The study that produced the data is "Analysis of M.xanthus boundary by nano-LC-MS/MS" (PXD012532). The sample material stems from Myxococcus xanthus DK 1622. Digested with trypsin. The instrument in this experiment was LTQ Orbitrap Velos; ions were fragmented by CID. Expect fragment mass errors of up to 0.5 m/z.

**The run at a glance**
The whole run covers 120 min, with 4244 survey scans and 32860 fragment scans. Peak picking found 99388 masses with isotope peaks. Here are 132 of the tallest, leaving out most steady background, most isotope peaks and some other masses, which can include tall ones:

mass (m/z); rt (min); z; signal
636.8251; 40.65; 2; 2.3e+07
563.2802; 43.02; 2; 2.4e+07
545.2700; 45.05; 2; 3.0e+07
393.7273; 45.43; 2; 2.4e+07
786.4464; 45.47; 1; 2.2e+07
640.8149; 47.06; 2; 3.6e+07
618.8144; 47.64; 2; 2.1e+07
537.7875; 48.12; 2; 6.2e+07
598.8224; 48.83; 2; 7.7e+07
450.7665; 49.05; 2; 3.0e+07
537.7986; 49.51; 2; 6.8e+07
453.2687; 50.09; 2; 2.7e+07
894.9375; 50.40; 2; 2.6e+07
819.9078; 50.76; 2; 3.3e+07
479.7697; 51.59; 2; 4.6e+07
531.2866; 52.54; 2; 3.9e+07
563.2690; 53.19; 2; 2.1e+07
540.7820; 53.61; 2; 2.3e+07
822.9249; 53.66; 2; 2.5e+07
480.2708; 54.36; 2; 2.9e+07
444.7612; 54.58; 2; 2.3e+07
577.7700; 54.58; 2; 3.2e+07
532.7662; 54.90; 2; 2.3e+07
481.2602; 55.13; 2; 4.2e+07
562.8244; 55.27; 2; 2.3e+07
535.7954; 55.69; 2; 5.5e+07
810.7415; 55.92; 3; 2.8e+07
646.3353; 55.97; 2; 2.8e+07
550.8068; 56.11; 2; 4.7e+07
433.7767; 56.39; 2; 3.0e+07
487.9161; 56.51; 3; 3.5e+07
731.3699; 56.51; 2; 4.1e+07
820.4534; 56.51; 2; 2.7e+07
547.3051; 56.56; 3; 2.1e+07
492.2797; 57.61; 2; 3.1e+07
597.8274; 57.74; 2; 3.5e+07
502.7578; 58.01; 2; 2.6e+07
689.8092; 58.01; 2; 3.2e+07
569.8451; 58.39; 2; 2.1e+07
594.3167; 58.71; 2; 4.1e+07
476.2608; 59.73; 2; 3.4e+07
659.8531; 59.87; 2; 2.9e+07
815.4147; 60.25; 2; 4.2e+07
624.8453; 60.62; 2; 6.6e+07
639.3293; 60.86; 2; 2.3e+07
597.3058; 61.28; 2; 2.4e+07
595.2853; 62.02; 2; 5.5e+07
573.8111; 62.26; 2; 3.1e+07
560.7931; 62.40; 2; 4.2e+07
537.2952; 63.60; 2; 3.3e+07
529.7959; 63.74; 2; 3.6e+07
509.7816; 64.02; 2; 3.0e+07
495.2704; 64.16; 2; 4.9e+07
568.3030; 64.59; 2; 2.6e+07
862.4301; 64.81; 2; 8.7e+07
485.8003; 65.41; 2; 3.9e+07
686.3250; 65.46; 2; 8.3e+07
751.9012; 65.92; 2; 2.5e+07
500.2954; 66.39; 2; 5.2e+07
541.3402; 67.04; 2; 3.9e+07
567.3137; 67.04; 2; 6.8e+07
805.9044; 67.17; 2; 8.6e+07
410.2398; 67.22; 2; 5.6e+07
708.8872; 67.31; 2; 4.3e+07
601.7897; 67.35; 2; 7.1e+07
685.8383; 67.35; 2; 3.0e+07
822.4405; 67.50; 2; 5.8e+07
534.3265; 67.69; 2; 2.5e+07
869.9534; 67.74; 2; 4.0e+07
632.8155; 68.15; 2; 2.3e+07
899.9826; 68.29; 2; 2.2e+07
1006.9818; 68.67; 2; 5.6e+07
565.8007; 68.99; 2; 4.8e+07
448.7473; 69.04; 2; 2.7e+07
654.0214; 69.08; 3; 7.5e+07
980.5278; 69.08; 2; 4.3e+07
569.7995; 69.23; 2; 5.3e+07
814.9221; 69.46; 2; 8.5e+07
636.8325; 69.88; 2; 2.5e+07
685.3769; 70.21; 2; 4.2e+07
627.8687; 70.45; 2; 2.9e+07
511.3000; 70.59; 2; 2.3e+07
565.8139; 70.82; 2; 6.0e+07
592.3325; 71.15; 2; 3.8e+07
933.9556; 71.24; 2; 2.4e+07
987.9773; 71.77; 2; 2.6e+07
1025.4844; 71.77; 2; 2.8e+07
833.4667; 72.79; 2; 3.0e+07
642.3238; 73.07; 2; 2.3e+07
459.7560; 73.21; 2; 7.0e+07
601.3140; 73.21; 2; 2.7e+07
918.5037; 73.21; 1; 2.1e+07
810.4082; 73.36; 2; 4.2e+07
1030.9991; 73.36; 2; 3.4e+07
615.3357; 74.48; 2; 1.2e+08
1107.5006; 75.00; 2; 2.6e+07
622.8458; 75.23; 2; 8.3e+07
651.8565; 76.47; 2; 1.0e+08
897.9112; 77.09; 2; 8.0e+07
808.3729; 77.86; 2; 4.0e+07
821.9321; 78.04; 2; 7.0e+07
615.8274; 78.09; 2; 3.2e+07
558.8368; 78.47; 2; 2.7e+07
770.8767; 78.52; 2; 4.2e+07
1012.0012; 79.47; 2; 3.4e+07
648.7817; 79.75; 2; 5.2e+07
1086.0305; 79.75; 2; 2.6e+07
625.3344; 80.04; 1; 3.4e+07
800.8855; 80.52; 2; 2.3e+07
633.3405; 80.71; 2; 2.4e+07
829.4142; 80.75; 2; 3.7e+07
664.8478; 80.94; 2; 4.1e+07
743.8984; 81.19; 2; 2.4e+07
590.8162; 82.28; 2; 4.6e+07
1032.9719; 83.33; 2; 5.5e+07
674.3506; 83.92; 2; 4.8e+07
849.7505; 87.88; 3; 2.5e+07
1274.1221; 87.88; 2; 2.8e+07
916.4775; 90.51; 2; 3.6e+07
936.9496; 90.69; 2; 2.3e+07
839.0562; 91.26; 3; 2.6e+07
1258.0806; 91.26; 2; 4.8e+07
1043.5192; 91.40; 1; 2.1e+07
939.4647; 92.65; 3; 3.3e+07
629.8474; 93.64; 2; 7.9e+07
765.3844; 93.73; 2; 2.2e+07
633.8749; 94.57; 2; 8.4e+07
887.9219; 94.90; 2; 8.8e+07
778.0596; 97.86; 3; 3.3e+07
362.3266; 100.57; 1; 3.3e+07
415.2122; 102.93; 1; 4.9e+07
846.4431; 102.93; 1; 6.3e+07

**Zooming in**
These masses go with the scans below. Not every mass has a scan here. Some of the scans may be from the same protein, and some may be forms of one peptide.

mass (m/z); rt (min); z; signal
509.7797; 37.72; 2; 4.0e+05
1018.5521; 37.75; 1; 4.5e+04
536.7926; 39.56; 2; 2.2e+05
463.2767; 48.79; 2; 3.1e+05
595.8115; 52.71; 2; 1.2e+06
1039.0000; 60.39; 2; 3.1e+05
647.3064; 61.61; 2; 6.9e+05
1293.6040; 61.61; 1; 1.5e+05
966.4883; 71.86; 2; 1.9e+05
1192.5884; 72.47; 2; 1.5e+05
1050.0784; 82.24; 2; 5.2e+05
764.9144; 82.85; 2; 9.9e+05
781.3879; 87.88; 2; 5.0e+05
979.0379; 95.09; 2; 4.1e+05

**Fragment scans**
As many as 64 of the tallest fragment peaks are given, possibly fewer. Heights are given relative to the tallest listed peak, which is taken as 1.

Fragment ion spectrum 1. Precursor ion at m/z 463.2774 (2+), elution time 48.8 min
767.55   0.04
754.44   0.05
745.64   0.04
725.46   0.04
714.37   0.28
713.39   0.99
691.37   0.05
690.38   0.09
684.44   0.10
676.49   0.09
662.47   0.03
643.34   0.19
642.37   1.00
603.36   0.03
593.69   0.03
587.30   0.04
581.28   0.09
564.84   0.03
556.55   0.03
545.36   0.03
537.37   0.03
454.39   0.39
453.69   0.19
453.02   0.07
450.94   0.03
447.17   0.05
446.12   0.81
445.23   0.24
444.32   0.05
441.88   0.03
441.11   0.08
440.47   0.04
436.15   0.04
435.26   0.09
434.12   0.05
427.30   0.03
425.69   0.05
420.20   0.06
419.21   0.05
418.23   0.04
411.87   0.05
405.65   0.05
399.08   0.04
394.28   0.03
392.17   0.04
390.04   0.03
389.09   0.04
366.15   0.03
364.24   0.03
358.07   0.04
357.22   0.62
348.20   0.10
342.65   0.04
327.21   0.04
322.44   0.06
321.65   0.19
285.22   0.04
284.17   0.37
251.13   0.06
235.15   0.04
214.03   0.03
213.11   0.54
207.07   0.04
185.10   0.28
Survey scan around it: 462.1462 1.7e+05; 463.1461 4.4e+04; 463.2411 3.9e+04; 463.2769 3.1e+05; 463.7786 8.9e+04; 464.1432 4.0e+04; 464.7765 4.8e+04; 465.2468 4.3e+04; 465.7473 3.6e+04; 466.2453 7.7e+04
Hits:
1. LVAPGVVDR (high)
Source protein: Oxidoreductase, short chain dehydrogenase/reductase family (MXAN_0817, Q1DE43)
Annotated peaks:
767.55   0.04 = ?
754.44   0.05 = ?
745.64   0.04 = ?
725.46   0.04 = ?
714.37   0.28 = y7+ iso1
713.39   0.99 = y7+
691.37   0.05 = ?
690.38   0.09 = ?
684.44   0.10 = ?
676.49   0.09 = ?
662.47   0.03 = ?
643.34   0.19 = y6+ iso1
642.37   1.00 = y6+
603.36   0.03 = ?
593.69   0.03 = ?
587.30   0.04 = ?
581.28   0.09 = ?
564.84   0.03 = ?
556.55   0.03 = ?
545.36   0.03 = y5+
537.37   0.03 = b6+
454.39   0.39 = parent-H2O++
453.69   0.19 = ?
453.02   0.07 = ?
450.94   0.03 = ?
447.17   0.05 = ?
446.12   0.81 = ?
445.23   0.24 = ?
444.32   0.05 = ?
441.88   0.03 = ?
441.11   0.08 = ?
440.47   0.04 = ?
436.15   0.04 = ?
435.26   0.09 = ?
434.12   0.05 = ?
427.30   0.03 = ?
425.69   0.05 = ?
420.20   0.06 = b5-H2O+
419.21   0.05 = ?
418.23   0.04 = ?
411.87   0.05 = ?
405.65   0.05 = ?
399.08   0.04 = ?
394.28   0.03 = ?
392.17   0.04 = ?
390.04   0.03 = ?
389.09   0.04 = y3+
366.15   0.03 = ?
364.24   0.03 = ?
358.07   0.04 = ?
357.22   0.62 = y7++
348.20   0.10 = y7-H2O++
342.65   0.04 = ?
327.21   0.04 = ?
322.44   0.06 = ?
321.65   0.19 = y6++
285.22   0.04 = ?
284.17   0.37 = b3+
251.13   0.06 = ?
235.15   0.04 = ?
214.03   0.03 = ?
213.11   0.54 = b2+
207.07   0.04 = ?
185.10   0.28 = a2+

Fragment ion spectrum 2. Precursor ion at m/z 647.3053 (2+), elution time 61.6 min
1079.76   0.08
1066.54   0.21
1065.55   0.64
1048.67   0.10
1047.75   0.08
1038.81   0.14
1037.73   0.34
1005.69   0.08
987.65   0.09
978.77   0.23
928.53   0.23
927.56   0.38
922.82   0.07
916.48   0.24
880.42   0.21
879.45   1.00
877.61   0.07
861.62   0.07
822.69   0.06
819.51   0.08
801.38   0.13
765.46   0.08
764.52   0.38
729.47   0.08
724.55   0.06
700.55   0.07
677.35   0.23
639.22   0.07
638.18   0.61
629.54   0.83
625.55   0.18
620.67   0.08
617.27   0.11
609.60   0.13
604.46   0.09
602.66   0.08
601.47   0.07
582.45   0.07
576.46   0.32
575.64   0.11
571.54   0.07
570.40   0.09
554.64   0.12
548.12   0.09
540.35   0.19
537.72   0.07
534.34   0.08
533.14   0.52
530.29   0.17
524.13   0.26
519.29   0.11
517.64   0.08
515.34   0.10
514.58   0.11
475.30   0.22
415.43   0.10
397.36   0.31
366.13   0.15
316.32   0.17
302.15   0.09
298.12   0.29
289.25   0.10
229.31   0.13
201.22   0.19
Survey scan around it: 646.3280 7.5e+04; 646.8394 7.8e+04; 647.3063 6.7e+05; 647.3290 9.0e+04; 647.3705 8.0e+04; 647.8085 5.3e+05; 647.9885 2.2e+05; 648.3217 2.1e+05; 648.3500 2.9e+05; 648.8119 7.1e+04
Hits:
1. DISVDSTTWNR (very high)
Source protein: Transcriptional regulator, CarD family (MXAN_2627, Q1D927)
Annotated peaks:
1079.76   0.08 = ?
1066.54   0.21 = y9+ iso1
1065.55   0.64 = y9+
1048.67   0.10 = ?
1047.75   0.08 = ?
1038.81   0.14 = ?
1037.73   0.34 = ?
1005.69   0.08 = ?
987.65   0.09 = ?
978.77   0.23 = ?
928.53   0.23 = ?
927.56   0.38 = ?
922.82   0.07 = ?
916.48   0.24 = ?
880.42   0.21 = y7+ iso1
879.45   1.00 = y7+
877.61   0.07 = ?
861.62   0.07 = ?
822.69   0.06 = ?
819.51   0.08 = b8+
801.38   0.13 = b8-H2O+
765.46   0.08 = y6+ iso1
764.52   0.38 = y6+
729.47   0.08 = ?
724.55   0.06 = ?
700.55   0.07 = ?
677.35   0.23 = y5+
639.22   0.07 = ?
638.18   0.61 = parent-H2O++
629.54   0.83 = ?
625.55   0.18 = ?
620.67   0.08 = ?
617.27   0.11 = b6+
609.60   0.13 = ?
604.46   0.09 = ?
602.66   0.08 = ?
601.47   0.07 = ?
582.45   0.07 = ?
576.46   0.32 = y4+
575.64   0.11 = ?
571.54   0.07 = ?
570.40   0.09 = ?
554.64   0.12 = ?
548.12   0.09 = ?
540.35   0.19 = ?
537.72   0.07 = ?
534.34   0.08 = ?
533.14   0.52 = y9++
530.29   0.17 = b5+
524.13   0.26 = ?
519.29   0.11 = ?
517.64   0.08 = ?
515.34   0.10 = ?
514.58   0.11 = ?
475.30   0.22 = y3+
415.43   0.10 = ?
397.36   0.31 = ?
366.13   0.15 = ?
316.32   0.17 = b3+
302.15   0.09 = ?
298.12   0.29 = b3-H2O+
289.25   0.10 = y2+
229.31   0.13 = b2+
201.22   0.19 = a2+

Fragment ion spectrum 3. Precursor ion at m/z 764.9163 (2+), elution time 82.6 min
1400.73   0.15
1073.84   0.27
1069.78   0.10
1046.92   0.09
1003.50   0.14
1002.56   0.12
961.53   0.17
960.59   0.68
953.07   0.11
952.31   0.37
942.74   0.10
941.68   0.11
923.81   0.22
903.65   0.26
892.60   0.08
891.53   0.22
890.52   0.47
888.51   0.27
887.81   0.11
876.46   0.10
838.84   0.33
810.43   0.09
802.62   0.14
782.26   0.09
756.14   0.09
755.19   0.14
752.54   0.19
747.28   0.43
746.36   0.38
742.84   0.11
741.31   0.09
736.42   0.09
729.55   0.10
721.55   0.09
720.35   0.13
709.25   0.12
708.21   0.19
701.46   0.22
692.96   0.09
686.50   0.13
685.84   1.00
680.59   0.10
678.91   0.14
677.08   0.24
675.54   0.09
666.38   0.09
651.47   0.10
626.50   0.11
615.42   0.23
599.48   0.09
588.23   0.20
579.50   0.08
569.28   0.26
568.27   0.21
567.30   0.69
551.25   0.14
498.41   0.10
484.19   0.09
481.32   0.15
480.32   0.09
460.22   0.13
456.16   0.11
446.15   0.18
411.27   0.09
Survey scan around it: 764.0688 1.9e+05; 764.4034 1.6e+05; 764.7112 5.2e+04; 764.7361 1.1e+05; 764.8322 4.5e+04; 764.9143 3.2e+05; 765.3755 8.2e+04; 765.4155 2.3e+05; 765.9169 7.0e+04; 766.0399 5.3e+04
Hits:
1. ASPAELGTTLQEALK (very high)
Source protein: Succinate--CoA ligase [ADP-forming] subunit alpha (sucD, Q1D6I8)
Annotated peaks:
1400.73   0.15 = ?
1073.84   0.27 = y10+
1069.78   0.10 = b11+
1046.92   0.09 = ?
1003.50   0.14 = ?
1002.56   0.12 = ?
961.53   0.17 = y9+ iso1
960.59   0.68 = y9+
953.07   0.11 = ?
952.31   0.37 = ?
942.74   0.10 = ?
941.68   0.11 = b10+
923.81   0.22 = ?
903.65   0.26 = y8+
892.60   0.08 = ?
891.53   0.22 = ?
890.52   0.47 = ?
888.51   0.27 = ?
887.81   0.11 = ?
876.46   0.10 = ?
838.84   0.33 = ?
810.43   0.09 = b9-H2O+
802.62   0.14 = y7+
782.26   0.09 = ?
756.14   0.09 = ?
755.19   0.14 = ?
752.54   0.19 = ?
747.28   0.43 = ?
746.36   0.38 = ?
742.84   0.11 = ?
741.31   0.09 = ?
736.42   0.09 = ?
729.55   0.10 = y14++
721.55   0.09 = ?
720.35   0.13 = ?
709.25   0.12 = ?
708.21   0.19 = ?
701.46   0.22 = y6+
692.96   0.09 = ?
686.50   0.13 = ?
685.84   1.00 = y13++
680.59   0.10 = ?
678.91   0.14 = ?
677.08   0.24 = ?
675.54   0.09 = ?
666.38   0.09 = ?
651.47   0.10 = ?
626.50   0.11 = b7+
615.42   0.23 = ?
599.48   0.09 = ?
588.23   0.20 = y5+
579.50   0.08 = ?
569.28   0.26 = b6+
568.27   0.21 = ?
567.30   0.69 = ?
551.25   0.14 = b6-H2O+
498.41   0.10 = ?
484.19   0.09 = ?
481.32   0.15 = ?
480.32   0.09 = ?
460.22   0.13 = y4+
456.16   0.11 = b5+
446.15   0.18 = ?
411.27   0.09 = ?

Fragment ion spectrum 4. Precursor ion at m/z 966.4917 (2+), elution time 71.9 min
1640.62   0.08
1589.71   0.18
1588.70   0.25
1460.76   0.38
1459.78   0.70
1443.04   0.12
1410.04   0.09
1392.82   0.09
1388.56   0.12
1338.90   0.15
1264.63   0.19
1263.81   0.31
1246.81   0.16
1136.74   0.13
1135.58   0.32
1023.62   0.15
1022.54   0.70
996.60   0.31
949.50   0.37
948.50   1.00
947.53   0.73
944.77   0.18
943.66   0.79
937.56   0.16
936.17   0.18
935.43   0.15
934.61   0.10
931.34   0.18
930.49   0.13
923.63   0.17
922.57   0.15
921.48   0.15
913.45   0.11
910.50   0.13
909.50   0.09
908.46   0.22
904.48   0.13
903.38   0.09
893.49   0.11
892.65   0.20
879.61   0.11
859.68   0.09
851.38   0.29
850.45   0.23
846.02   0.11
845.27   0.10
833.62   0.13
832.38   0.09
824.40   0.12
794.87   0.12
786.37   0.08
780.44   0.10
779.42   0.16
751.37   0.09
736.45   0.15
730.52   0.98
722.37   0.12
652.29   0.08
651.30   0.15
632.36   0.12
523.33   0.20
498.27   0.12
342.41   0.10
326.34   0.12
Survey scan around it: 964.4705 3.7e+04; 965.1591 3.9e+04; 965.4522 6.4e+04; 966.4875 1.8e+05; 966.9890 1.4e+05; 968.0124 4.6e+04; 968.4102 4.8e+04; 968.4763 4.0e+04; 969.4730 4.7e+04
Hits:
1. ELTEPVQINGDNVTFQK (very high)
Source protein: Organic solvent tolerance-like N-terminal domain-containing protein (MXAN_1059, Q1DDF3)
Annotated peaks:
1640.62   0.08 = ?
1589.71   0.18 = y14+ iso1
1588.70   0.25 = y14+
1460.76   0.38 = y13+ iso1
1459.78   0.70 = y13+
1443.04   0.12 = ?
1410.04   0.09 = ?
1392.82   0.09 = ?
1388.56   0.12 = ?
1338.90   0.15 = ?
1264.63   0.19 = y11+ iso1
1263.81   0.31 = y11+
1246.81   0.16 = ?
1136.74   0.13 = y10+ iso1
1135.58   0.32 = y10+
1023.62   0.15 = y9+ iso1
1022.54   0.70 = y9+
996.60   0.31 = a9+
949.50   0.37 = ?
948.50   1.00 = ?
947.53   0.73 = ?
944.77   0.18 = ?
943.66   0.79 = ?
937.56   0.16 = ?
936.17   0.18 = ?
935.43   0.15 = ?
934.61   0.10 = ?
931.34   0.18 = ?
930.49   0.13 = ?
923.63   0.17 = ?
922.57   0.15 = ?
921.48   0.15 = ?
913.45   0.11 = ?
910.50   0.13 = b8+
909.50   0.09 = y8+ iso1
908.46   0.22 = y8+
904.48   0.13 = ?
903.38   0.09 = ?
893.49   0.11 = ?
892.65   0.20 = ?
879.61   0.11 = ?
859.68   0.09 = ?
851.38   0.29 = y7+
850.45   0.23 = ?
846.02   0.11 = ?
845.27   0.10 = ?
833.62   0.13 = ?
832.38   0.09 = ?
824.40   0.12 = ?
794.87   0.12 = y14++
786.37   0.08 = ?
780.44   0.10 = ?
779.42   0.16 = b7-H2O+
751.37   0.09 = ?
736.45   0.15 = y6+
730.52   0.98 = y13++
722.37   0.12 = ?
652.29   0.08 = b6-H2O+ iso1
651.30   0.15 = b6-H2O+
632.36   0.12 = y11++
523.33   0.20 = y4+
498.27   0.12 = ?
342.41   0.10 = ?
326.34   0.12 = ?

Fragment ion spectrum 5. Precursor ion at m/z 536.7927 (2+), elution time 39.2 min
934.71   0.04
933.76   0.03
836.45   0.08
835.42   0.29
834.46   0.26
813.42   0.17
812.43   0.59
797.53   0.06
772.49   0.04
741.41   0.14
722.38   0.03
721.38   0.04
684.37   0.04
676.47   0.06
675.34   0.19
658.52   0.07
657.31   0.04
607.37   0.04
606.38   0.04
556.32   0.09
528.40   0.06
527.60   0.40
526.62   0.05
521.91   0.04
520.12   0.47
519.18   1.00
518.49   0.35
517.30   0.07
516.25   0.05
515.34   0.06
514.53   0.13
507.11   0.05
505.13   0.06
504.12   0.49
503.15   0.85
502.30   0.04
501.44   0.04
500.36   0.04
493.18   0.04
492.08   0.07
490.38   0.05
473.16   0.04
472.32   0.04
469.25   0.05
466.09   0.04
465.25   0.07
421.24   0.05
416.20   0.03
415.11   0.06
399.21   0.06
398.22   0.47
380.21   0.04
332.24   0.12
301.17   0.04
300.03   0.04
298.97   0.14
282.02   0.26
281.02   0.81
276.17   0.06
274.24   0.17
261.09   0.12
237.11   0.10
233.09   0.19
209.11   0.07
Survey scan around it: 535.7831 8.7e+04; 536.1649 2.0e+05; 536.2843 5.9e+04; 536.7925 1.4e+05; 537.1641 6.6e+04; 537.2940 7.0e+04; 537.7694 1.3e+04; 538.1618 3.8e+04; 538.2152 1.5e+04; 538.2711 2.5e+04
Hits:
1. FIAGQSAPPGK (very high)
Source protein: Succinate--CoA ligase [ADP-forming] subunit alpha (sucD, Q1D6I8)
Annotated peaks:
934.71   0.04 = ?
933.76   0.03 = ?
836.45   0.08 = ?
835.42   0.29 = ?
834.46   0.26 = ?
813.42   0.17 = y9+ iso1
812.43   0.59 = y9+
797.53   0.06 = ?
772.49   0.04 = b8+
741.41   0.14 = y8+
722.38   0.03 = ?
721.38   0.04 = ?
684.37   0.04 = y7+
676.47   0.06 = b7+ iso1
675.34   0.19 = b7+
658.52   0.07 = ?
657.31   0.04 = b7-H2O+
607.37   0.04 = ?
606.38   0.04 = ?
556.32   0.09 = y6+
528.40   0.06 = ?
527.60   0.40 = parent-H2O++
526.62   0.05 = ?
521.91   0.04 = ?
520.12   0.47 = ?
519.18   1.00 = ?
518.49   0.35 = ?
517.30   0.07 = b5+
516.25   0.05 = ?
515.34   0.06 = ?
514.53   0.13 = ?
507.11   0.05 = ?
505.13   0.06 = ?
504.12   0.49 = ?
503.15   0.85 = ?
502.30   0.04 = ?
501.44   0.04 = ?
500.36   0.04 = ?
493.18   0.04 = ?
492.08   0.07 = ?
490.38   0.05 = ?
473.16   0.04 = ?
472.32   0.04 = ?
469.25   0.05 = y5+
466.09   0.04 = ?
465.25   0.07 = ?
421.24   0.05 = ?
416.20   0.03 = ?
415.11   0.06 = ?
399.21   0.06 = y4+ iso1
398.22   0.47 = y4+
380.21   0.04 = y4-H2O+
332.24   0.12 = b3+
301.17   0.04 = y3+
300.03   0.04 = ?
298.97   0.14 = ?
282.02   0.26 = ?
281.02   0.81 = ?
276.17   0.06 = ?
274.24   0.17 = ?
261.09   0.12 = b2+
237.11   0.10 = ?
233.09   0.19 = a2+
209.11   0.07 = ?

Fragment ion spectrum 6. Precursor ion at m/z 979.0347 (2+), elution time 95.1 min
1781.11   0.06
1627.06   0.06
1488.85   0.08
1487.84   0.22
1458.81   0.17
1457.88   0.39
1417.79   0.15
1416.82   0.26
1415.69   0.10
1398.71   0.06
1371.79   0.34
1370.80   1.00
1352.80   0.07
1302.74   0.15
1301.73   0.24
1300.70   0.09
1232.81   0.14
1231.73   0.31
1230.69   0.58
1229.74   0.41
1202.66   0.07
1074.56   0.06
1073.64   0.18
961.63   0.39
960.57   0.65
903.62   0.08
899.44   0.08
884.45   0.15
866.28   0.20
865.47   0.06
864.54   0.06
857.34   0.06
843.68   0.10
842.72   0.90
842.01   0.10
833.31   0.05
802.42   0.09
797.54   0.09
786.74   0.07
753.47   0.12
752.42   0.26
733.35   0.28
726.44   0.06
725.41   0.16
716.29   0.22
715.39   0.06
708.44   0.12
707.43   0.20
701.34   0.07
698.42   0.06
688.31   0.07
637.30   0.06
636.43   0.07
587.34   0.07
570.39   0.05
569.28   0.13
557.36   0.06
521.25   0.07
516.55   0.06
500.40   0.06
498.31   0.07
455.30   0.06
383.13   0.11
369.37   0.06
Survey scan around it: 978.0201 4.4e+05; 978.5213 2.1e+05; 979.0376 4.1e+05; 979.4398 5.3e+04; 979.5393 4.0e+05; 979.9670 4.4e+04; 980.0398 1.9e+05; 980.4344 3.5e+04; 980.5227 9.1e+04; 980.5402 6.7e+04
Against scan 3, the neutral mass is about 428.24 Da heavier. Shared peaks include that scan's y6+, y7+, y8+, y9+ and y10+. Shifted by that mass: that scan's b5+ to 884.45 (b9+ here).
Hits:
1. ILMAASPAELGTTLQEALK (very high)
Source protein: Succinate--CoA ligase [ADP-forming] subunit alpha (sucD, Q1D6I8)
Annotated peaks:
1781.11   0.06 = ?
1627.06   0.06 = b16+
1488.85   0.08 = ?
1487.84   0.22 = ?
1458.81   0.17 = y14+ iso1
1457.88   0.39 = y14+
1417.79   0.15 = ?
1416.82   0.26 = ?
1415.69   0.10 = ?
1398.71   0.06 = ?
1371.79   0.34 = y13+ iso1
1370.80   1.00 = y13+
1352.80   0.07 = y13-H2O+
1302.74   0.15 = ?
1301.73   0.24 = ?
1300.70   0.09 = ?
1232.81   0.14 = ?
1231.73   0.31 = ?
1230.69   0.58 = ?
1229.74   0.41 = ?
1202.66   0.07 = y11+
1074.56   0.06 = y10+ iso1
1073.64   0.18 = y10+
961.63   0.39 = y9+ iso1
960.57   0.65 = y9+
903.62   0.08 = y8+
899.44   0.08 = ?
884.45   0.15 = b9+
866.28   0.20 = ?
865.47   0.06 = ?
864.54   0.06 = ?
857.34   0.06 = ?
843.68   0.10 = ?
842.72   0.90 = ?
842.01   0.10 = ?
833.31   0.05 = ?
802.42   0.09 = y7+
797.54   0.09 = ?
786.74   0.07 = ?
753.47   0.12 = ?
752.42   0.26 = ?
733.35   0.28 = ?
726.44   0.06 = ?
725.41   0.16 = ?
716.29   0.22 = ?
715.39   0.06 = ?
708.44   0.12 = ?
707.43   0.20 = ?
701.34   0.07 = y6+
698.42   0.06 = ?
688.31   0.07 = ?
637.30   0.06 = ?
636.43   0.07 = ?
587.34   0.07 = b6+
570.39   0.05 = ?
569.28   0.13 = b6-H2O+
557.36   0.06 = ?
521.25   0.07 = ?
516.55   0.06 = ?
500.40   0.06 = b5+
498.31   0.07 = ?
455.30   0.06 = ?
383.13   0.11 = ?
369.37   0.06 = ?

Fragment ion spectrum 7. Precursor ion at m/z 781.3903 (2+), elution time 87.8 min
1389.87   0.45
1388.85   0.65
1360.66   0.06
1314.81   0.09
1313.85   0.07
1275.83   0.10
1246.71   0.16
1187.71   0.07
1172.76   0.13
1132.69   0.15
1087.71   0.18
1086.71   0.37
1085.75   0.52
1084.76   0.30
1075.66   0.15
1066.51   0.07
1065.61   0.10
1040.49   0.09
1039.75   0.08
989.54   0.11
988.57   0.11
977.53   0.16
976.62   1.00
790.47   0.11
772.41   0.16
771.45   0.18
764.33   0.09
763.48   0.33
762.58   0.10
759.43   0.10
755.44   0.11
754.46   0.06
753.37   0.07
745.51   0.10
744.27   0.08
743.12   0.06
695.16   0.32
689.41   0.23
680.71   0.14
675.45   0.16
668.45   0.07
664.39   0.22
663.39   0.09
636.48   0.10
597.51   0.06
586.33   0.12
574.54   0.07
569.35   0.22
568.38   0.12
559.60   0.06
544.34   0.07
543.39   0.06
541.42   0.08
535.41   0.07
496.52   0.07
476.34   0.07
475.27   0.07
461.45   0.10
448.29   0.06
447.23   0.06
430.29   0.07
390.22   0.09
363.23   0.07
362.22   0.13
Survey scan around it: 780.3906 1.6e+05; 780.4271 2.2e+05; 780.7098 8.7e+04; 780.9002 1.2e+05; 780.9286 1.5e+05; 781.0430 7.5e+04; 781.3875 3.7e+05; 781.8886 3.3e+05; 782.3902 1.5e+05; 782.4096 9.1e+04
Hits:
1. ALMNGVWDTLANEK (very high)
Source protein: Acyltransferase domain protein (MXAN_6017, Q1CZM1)
Annotated peaks:
1389.87   0.45 = ?
1388.85   0.65 = ?
1360.66   0.06 = y12-NH3+
1314.81   0.09 = ?
1313.85   0.07 = ?
1275.83   0.10 = ?
1246.71   0.16 = y11+
1187.71   0.07 = ?
1172.76   0.13 = b11+
1132.69   0.15 = y10+
1087.71   0.18 = ?
1086.71   0.37 = ?
1085.75   0.52 = ?
1084.76   0.30 = ?
1075.66   0.15 = y9+
1066.51   0.07 = ?
1065.61   0.10 = ?
1040.49   0.09 = ?
1039.75   0.08 = ?
989.54   0.11 = ?
988.57   0.11 = b9+
977.53   0.16 = y8+ iso1
976.62   1.00 = y8+
790.47   0.11 = y7+
772.41   0.16 = ?
771.45   0.18 = ?
764.33   0.09 = ?
763.48   0.33 = ?
762.58   0.10 = ?
759.43   0.10 = ?
755.44   0.11 = b7-NH3+
754.46   0.06 = ?
753.37   0.07 = ?
745.51   0.10 = ?
744.27   0.08 = ?
743.12   0.06 = ?
695.16   0.32 = ?
689.41   0.23 = y12++
680.71   0.14 = ?
675.45   0.16 = y6+
668.45   0.07 = ?
664.39   0.22 = ?
663.39   0.09 = ?
636.48   0.10 = ?
597.51   0.06 = ?
586.33   0.12 = b6+
574.54   0.07 = y5+
569.35   0.22 = b6-NH3+
568.38   0.12 = b6-H2O+
559.60   0.06 = ?
544.34   0.07 = ?
543.39   0.06 = ?
541.42   0.08 = ?
535.41   0.07 = ?
496.52   0.07 = ?
476.34   0.07 = ?
475.27   0.07 = ?
461.45   0.10 = y4+
448.29   0.06 = ?
447.23   0.06 = ?
430.29   0.07 = b4+
390.22   0.09 = y3+
363.23   0.07 = ?
362.22   0.13 = ?

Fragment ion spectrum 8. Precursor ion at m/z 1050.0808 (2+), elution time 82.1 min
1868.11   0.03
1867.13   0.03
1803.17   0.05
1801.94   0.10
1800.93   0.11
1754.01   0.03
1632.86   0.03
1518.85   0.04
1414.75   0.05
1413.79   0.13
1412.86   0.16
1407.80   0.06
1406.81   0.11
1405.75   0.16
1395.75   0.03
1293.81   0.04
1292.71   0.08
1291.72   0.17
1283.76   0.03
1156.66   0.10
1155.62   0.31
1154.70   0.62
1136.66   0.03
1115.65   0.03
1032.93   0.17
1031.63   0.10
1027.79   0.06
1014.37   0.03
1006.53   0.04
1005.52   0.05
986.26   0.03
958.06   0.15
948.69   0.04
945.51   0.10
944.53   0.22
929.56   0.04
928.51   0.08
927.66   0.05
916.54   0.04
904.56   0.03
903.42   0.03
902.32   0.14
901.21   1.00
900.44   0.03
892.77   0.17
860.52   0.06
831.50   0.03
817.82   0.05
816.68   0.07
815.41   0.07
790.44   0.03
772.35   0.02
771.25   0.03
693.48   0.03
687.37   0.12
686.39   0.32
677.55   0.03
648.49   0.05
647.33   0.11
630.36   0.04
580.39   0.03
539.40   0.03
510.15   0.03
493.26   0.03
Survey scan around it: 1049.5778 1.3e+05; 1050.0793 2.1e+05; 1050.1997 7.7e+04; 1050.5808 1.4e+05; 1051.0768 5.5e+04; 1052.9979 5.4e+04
Hits: unassigned

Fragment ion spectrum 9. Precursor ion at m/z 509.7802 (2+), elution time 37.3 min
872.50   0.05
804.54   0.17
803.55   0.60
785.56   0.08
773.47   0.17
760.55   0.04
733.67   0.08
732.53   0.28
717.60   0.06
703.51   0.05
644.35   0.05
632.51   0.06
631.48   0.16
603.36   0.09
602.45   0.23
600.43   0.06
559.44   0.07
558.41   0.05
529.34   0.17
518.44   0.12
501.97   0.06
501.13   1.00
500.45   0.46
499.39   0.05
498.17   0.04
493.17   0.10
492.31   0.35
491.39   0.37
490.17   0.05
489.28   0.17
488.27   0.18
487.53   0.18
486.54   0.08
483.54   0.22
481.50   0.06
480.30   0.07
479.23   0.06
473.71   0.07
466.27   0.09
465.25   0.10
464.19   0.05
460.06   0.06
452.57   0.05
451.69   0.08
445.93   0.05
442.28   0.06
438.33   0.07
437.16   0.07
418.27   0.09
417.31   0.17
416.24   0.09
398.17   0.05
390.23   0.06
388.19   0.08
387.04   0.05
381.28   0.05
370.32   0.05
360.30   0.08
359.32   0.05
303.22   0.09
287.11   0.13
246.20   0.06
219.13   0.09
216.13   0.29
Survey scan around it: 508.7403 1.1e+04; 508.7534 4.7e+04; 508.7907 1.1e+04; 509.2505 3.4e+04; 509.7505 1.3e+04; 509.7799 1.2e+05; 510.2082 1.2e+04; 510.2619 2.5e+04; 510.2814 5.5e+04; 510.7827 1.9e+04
Hits:
1. SQATLTGNVK (very high)
Source protein: Organic solvent tolerance-like N-terminal domain-containing protein (MXAN_1059, Q1DDF3)
Annotated peaks:
872.50   0.05 = b9+
804.54   0.17 = y8+ iso1
803.55   0.60 = y8+
785.56   0.08 = y8-H2O+
773.47   0.17 = b8+
760.55   0.04 = ?
733.67   0.08 = y7+ iso1
732.53   0.28 = y7+
717.60   0.06 = ?
703.51   0.05 = ?
644.35   0.05 = ?
632.51   0.06 = y6+ iso1
631.48   0.16 = y6+
603.36   0.09 = b6+ iso1
602.45   0.23 = b6+
600.43   0.06 = ?
559.44   0.07 = ?
558.41   0.05 = ?
529.34   0.17 = ?
518.44   0.12 = y5+
501.97   0.06 = ?
501.13   1.00 = parent-H2O++
500.45   0.46 = ?
499.39   0.05 = ?
498.17   0.04 = ?
493.17   0.10 = ?
492.31   0.35 = ?
491.39   0.37 = ?
490.17   0.05 = ?
489.28   0.17 = ?
488.27   0.18 = ?
487.53   0.18 = ?
486.54   0.08 = ?
483.54   0.22 = ?
481.50   0.06 = ?
480.30   0.07 = ?
479.23   0.06 = ?
473.71   0.07 = ?
466.27   0.09 = ?
465.25   0.10 = ?
464.19   0.05 = ?
460.06   0.06 = ?
452.57   0.05 = ?
451.69   0.08 = ?
445.93   0.05 = ?
442.28   0.06 = ?
438.33   0.07 = ?
437.16   0.07 = ?
418.27   0.09 = ?
417.31   0.17 = y4+
416.24   0.09 = ?
398.17   0.05 = ?
390.23   0.06 = ?
388.19   0.08 = b4+
387.04   0.05 = ?
381.28   0.05 = ?
370.32   0.05 = b4-H2O+
360.30   0.08 = ?
359.32   0.05 = ?
303.22   0.09 = ?
287.11   0.13 = b3+
246.20   0.06 = y2+
219.13   0.09 = ?
216.13   0.29 = b2+

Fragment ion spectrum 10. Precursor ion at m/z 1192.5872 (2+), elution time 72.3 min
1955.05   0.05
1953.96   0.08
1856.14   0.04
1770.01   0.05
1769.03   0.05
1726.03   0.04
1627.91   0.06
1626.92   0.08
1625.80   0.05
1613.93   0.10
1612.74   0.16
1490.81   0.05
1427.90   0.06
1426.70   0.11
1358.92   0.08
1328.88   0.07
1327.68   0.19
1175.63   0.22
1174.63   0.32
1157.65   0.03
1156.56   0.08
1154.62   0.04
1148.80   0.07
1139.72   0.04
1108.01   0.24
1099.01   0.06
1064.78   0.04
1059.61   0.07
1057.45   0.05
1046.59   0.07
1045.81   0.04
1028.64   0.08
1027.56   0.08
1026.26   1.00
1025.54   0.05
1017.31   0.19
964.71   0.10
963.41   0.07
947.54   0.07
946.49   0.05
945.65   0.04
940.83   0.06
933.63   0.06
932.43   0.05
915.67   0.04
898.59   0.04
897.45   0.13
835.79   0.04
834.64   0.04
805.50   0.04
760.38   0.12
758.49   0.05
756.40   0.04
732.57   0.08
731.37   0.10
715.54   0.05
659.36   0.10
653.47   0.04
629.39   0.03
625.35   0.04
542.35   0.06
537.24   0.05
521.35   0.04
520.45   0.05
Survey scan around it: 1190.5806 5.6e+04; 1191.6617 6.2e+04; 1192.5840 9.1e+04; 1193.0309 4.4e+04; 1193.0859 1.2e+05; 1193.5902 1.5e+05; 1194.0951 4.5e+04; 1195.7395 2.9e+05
Hits:
1. AVYPGQGVGEVMGIEHTEVAGQR (very high)
Source protein: Transcriptional regulator, CarD family (MXAN_2627, Q1D927)
Annotated peaks:
1955.05   0.05 = ?
1953.96   0.08 = ?
1856.14   0.04 = ?
1770.01   0.05 = ?
1769.03   0.05 = ?
1726.03   0.04 = ?
1627.91   0.06 = ?
1626.92   0.08 = ?
1625.80   0.05 = ?
1613.93   0.10 = y15+ iso1
1612.74   0.16 = y15+
1490.81   0.05 = ?
1427.90   0.06 = y13+ iso1
1426.70   0.11 = y13+
1358.92   0.08 = ?
1328.88   0.07 = y12+ iso1
1327.68   0.19 = y12+
1175.63   0.22 = ?
1174.63   0.32 = ?
1157.65   0.03 = ?
1156.56   0.08 = ?
1154.62   0.04 = ?
1148.80   0.07 = ?
1139.72   0.04 = y10+
1108.01   0.24 = y21++
1099.01   0.06 = ?
1064.78   0.04 = ?
1059.61   0.07 = ?
1057.45   0.05 = b11+
1046.59   0.07 = ?
1045.81   0.04 = ?
1028.64   0.08 = ?
1027.56   0.08 = ?
1026.26   1.00 = y20++
1025.54   0.05 = ?
1017.31   0.19 = ?
964.71   0.10 = ?
963.41   0.07 = ?
947.54   0.07 = ?
946.49   0.05 = ?
945.65   0.04 = ?
940.83   0.06 = ?
933.63   0.06 = ?
932.43   0.05 = ?
915.67   0.04 = ?
898.59   0.04 = y8+ iso1
897.45   0.13 = y8+
835.79   0.04 = ?
834.64   0.04 = ?
805.50   0.04 = ?
760.38   0.12 = y7+
758.49   0.05 = ?
756.40   0.04 = ?
732.57   0.08 = ?
731.37   0.10 = ?
715.54   0.05 = ?
659.36   0.10 = y6+
653.47   0.04 = ?
629.39   0.03 = ?
625.35   0.04 = ?
542.35   0.06 = ?
537.24   0.05 = ?
521.35   0.04 = ?
520.45   0.05 = ?

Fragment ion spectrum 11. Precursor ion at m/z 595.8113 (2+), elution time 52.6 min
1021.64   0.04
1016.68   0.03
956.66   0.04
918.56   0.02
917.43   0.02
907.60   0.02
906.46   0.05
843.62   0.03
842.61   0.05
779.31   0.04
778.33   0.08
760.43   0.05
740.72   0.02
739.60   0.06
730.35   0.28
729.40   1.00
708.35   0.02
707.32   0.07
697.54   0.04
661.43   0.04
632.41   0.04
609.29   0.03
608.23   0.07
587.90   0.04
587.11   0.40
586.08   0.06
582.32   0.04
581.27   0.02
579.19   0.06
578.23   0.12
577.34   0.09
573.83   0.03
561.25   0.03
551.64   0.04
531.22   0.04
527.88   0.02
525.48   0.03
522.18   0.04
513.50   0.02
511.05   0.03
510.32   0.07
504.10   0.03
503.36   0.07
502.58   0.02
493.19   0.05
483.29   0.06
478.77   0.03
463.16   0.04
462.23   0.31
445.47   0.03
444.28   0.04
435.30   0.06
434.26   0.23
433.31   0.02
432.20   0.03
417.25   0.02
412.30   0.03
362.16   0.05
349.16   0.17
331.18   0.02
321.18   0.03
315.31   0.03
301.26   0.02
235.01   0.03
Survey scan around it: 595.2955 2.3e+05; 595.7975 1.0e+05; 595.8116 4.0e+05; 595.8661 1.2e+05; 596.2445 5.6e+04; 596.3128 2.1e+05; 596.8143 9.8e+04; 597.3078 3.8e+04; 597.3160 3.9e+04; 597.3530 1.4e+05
Hits: no peptide assigned

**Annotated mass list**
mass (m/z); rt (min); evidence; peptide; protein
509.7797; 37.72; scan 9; SQATLTGNVK; Organic solvent tolerance-like N-terminal domain-containing protein (Q1DDF3)
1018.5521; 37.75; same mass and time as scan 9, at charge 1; SQATLTGNVK; Organic solvent tolerance-like N-terminal domain-containing protein (Q1DDF3)
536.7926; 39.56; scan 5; FIAGQSAPPGK; sucD
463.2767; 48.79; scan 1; LVAPGVVDR; Oxidoreductase, short chain dehydrogenase/reductase family (Q1DE43)
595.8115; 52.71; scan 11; unlabelled; -
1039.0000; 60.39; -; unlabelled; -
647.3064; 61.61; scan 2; DISVDSTTWNR; Transcriptional regulator, CarD family (Q1D927)
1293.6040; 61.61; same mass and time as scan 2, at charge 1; DISVDSTTWNR; Transcriptional regulator, CarD family (Q1D927)
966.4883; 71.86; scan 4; ELTEPVQINGDNVTFQK; Organic solvent tolerance-like N-terminal domain-containing protein (Q1DDF3)
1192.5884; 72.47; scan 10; AVYPGQGVGEVMGIEHTEVAGQR; Transcriptional regulator, CarD family (Q1D927)
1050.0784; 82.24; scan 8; unlabelled; -
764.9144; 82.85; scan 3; ASPAELGTTLQEALK; sucD
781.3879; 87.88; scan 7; ALMNGVWDTLANEK; Acyltransferase domain protein (Q1CZM1)
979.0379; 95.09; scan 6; ILMAASPAELGTTLQEALK; sucD

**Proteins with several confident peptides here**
- Scans 2 and 10: 2 peptides of Transcriptional regulator, CarD family (MXAN_2627, Q1D927). These scans cover residues 11-33 and 80-90 of its 164 residues.
- Scans 3, 5 and 6: 3 peptides of Succinate--CoA ligase [ADP-forming] subunit alpha (sucD, Q1D6I8). These scans cover residues 236-246 and 274-292 of its 299 residues.
- Scans 4 and 9: 2 peptides of Organic solvent tolerance-like N-terminal domain-containing protein (MXAN_1059, Q1DDF3). These scans cover residues 52-78 of its 208 residues.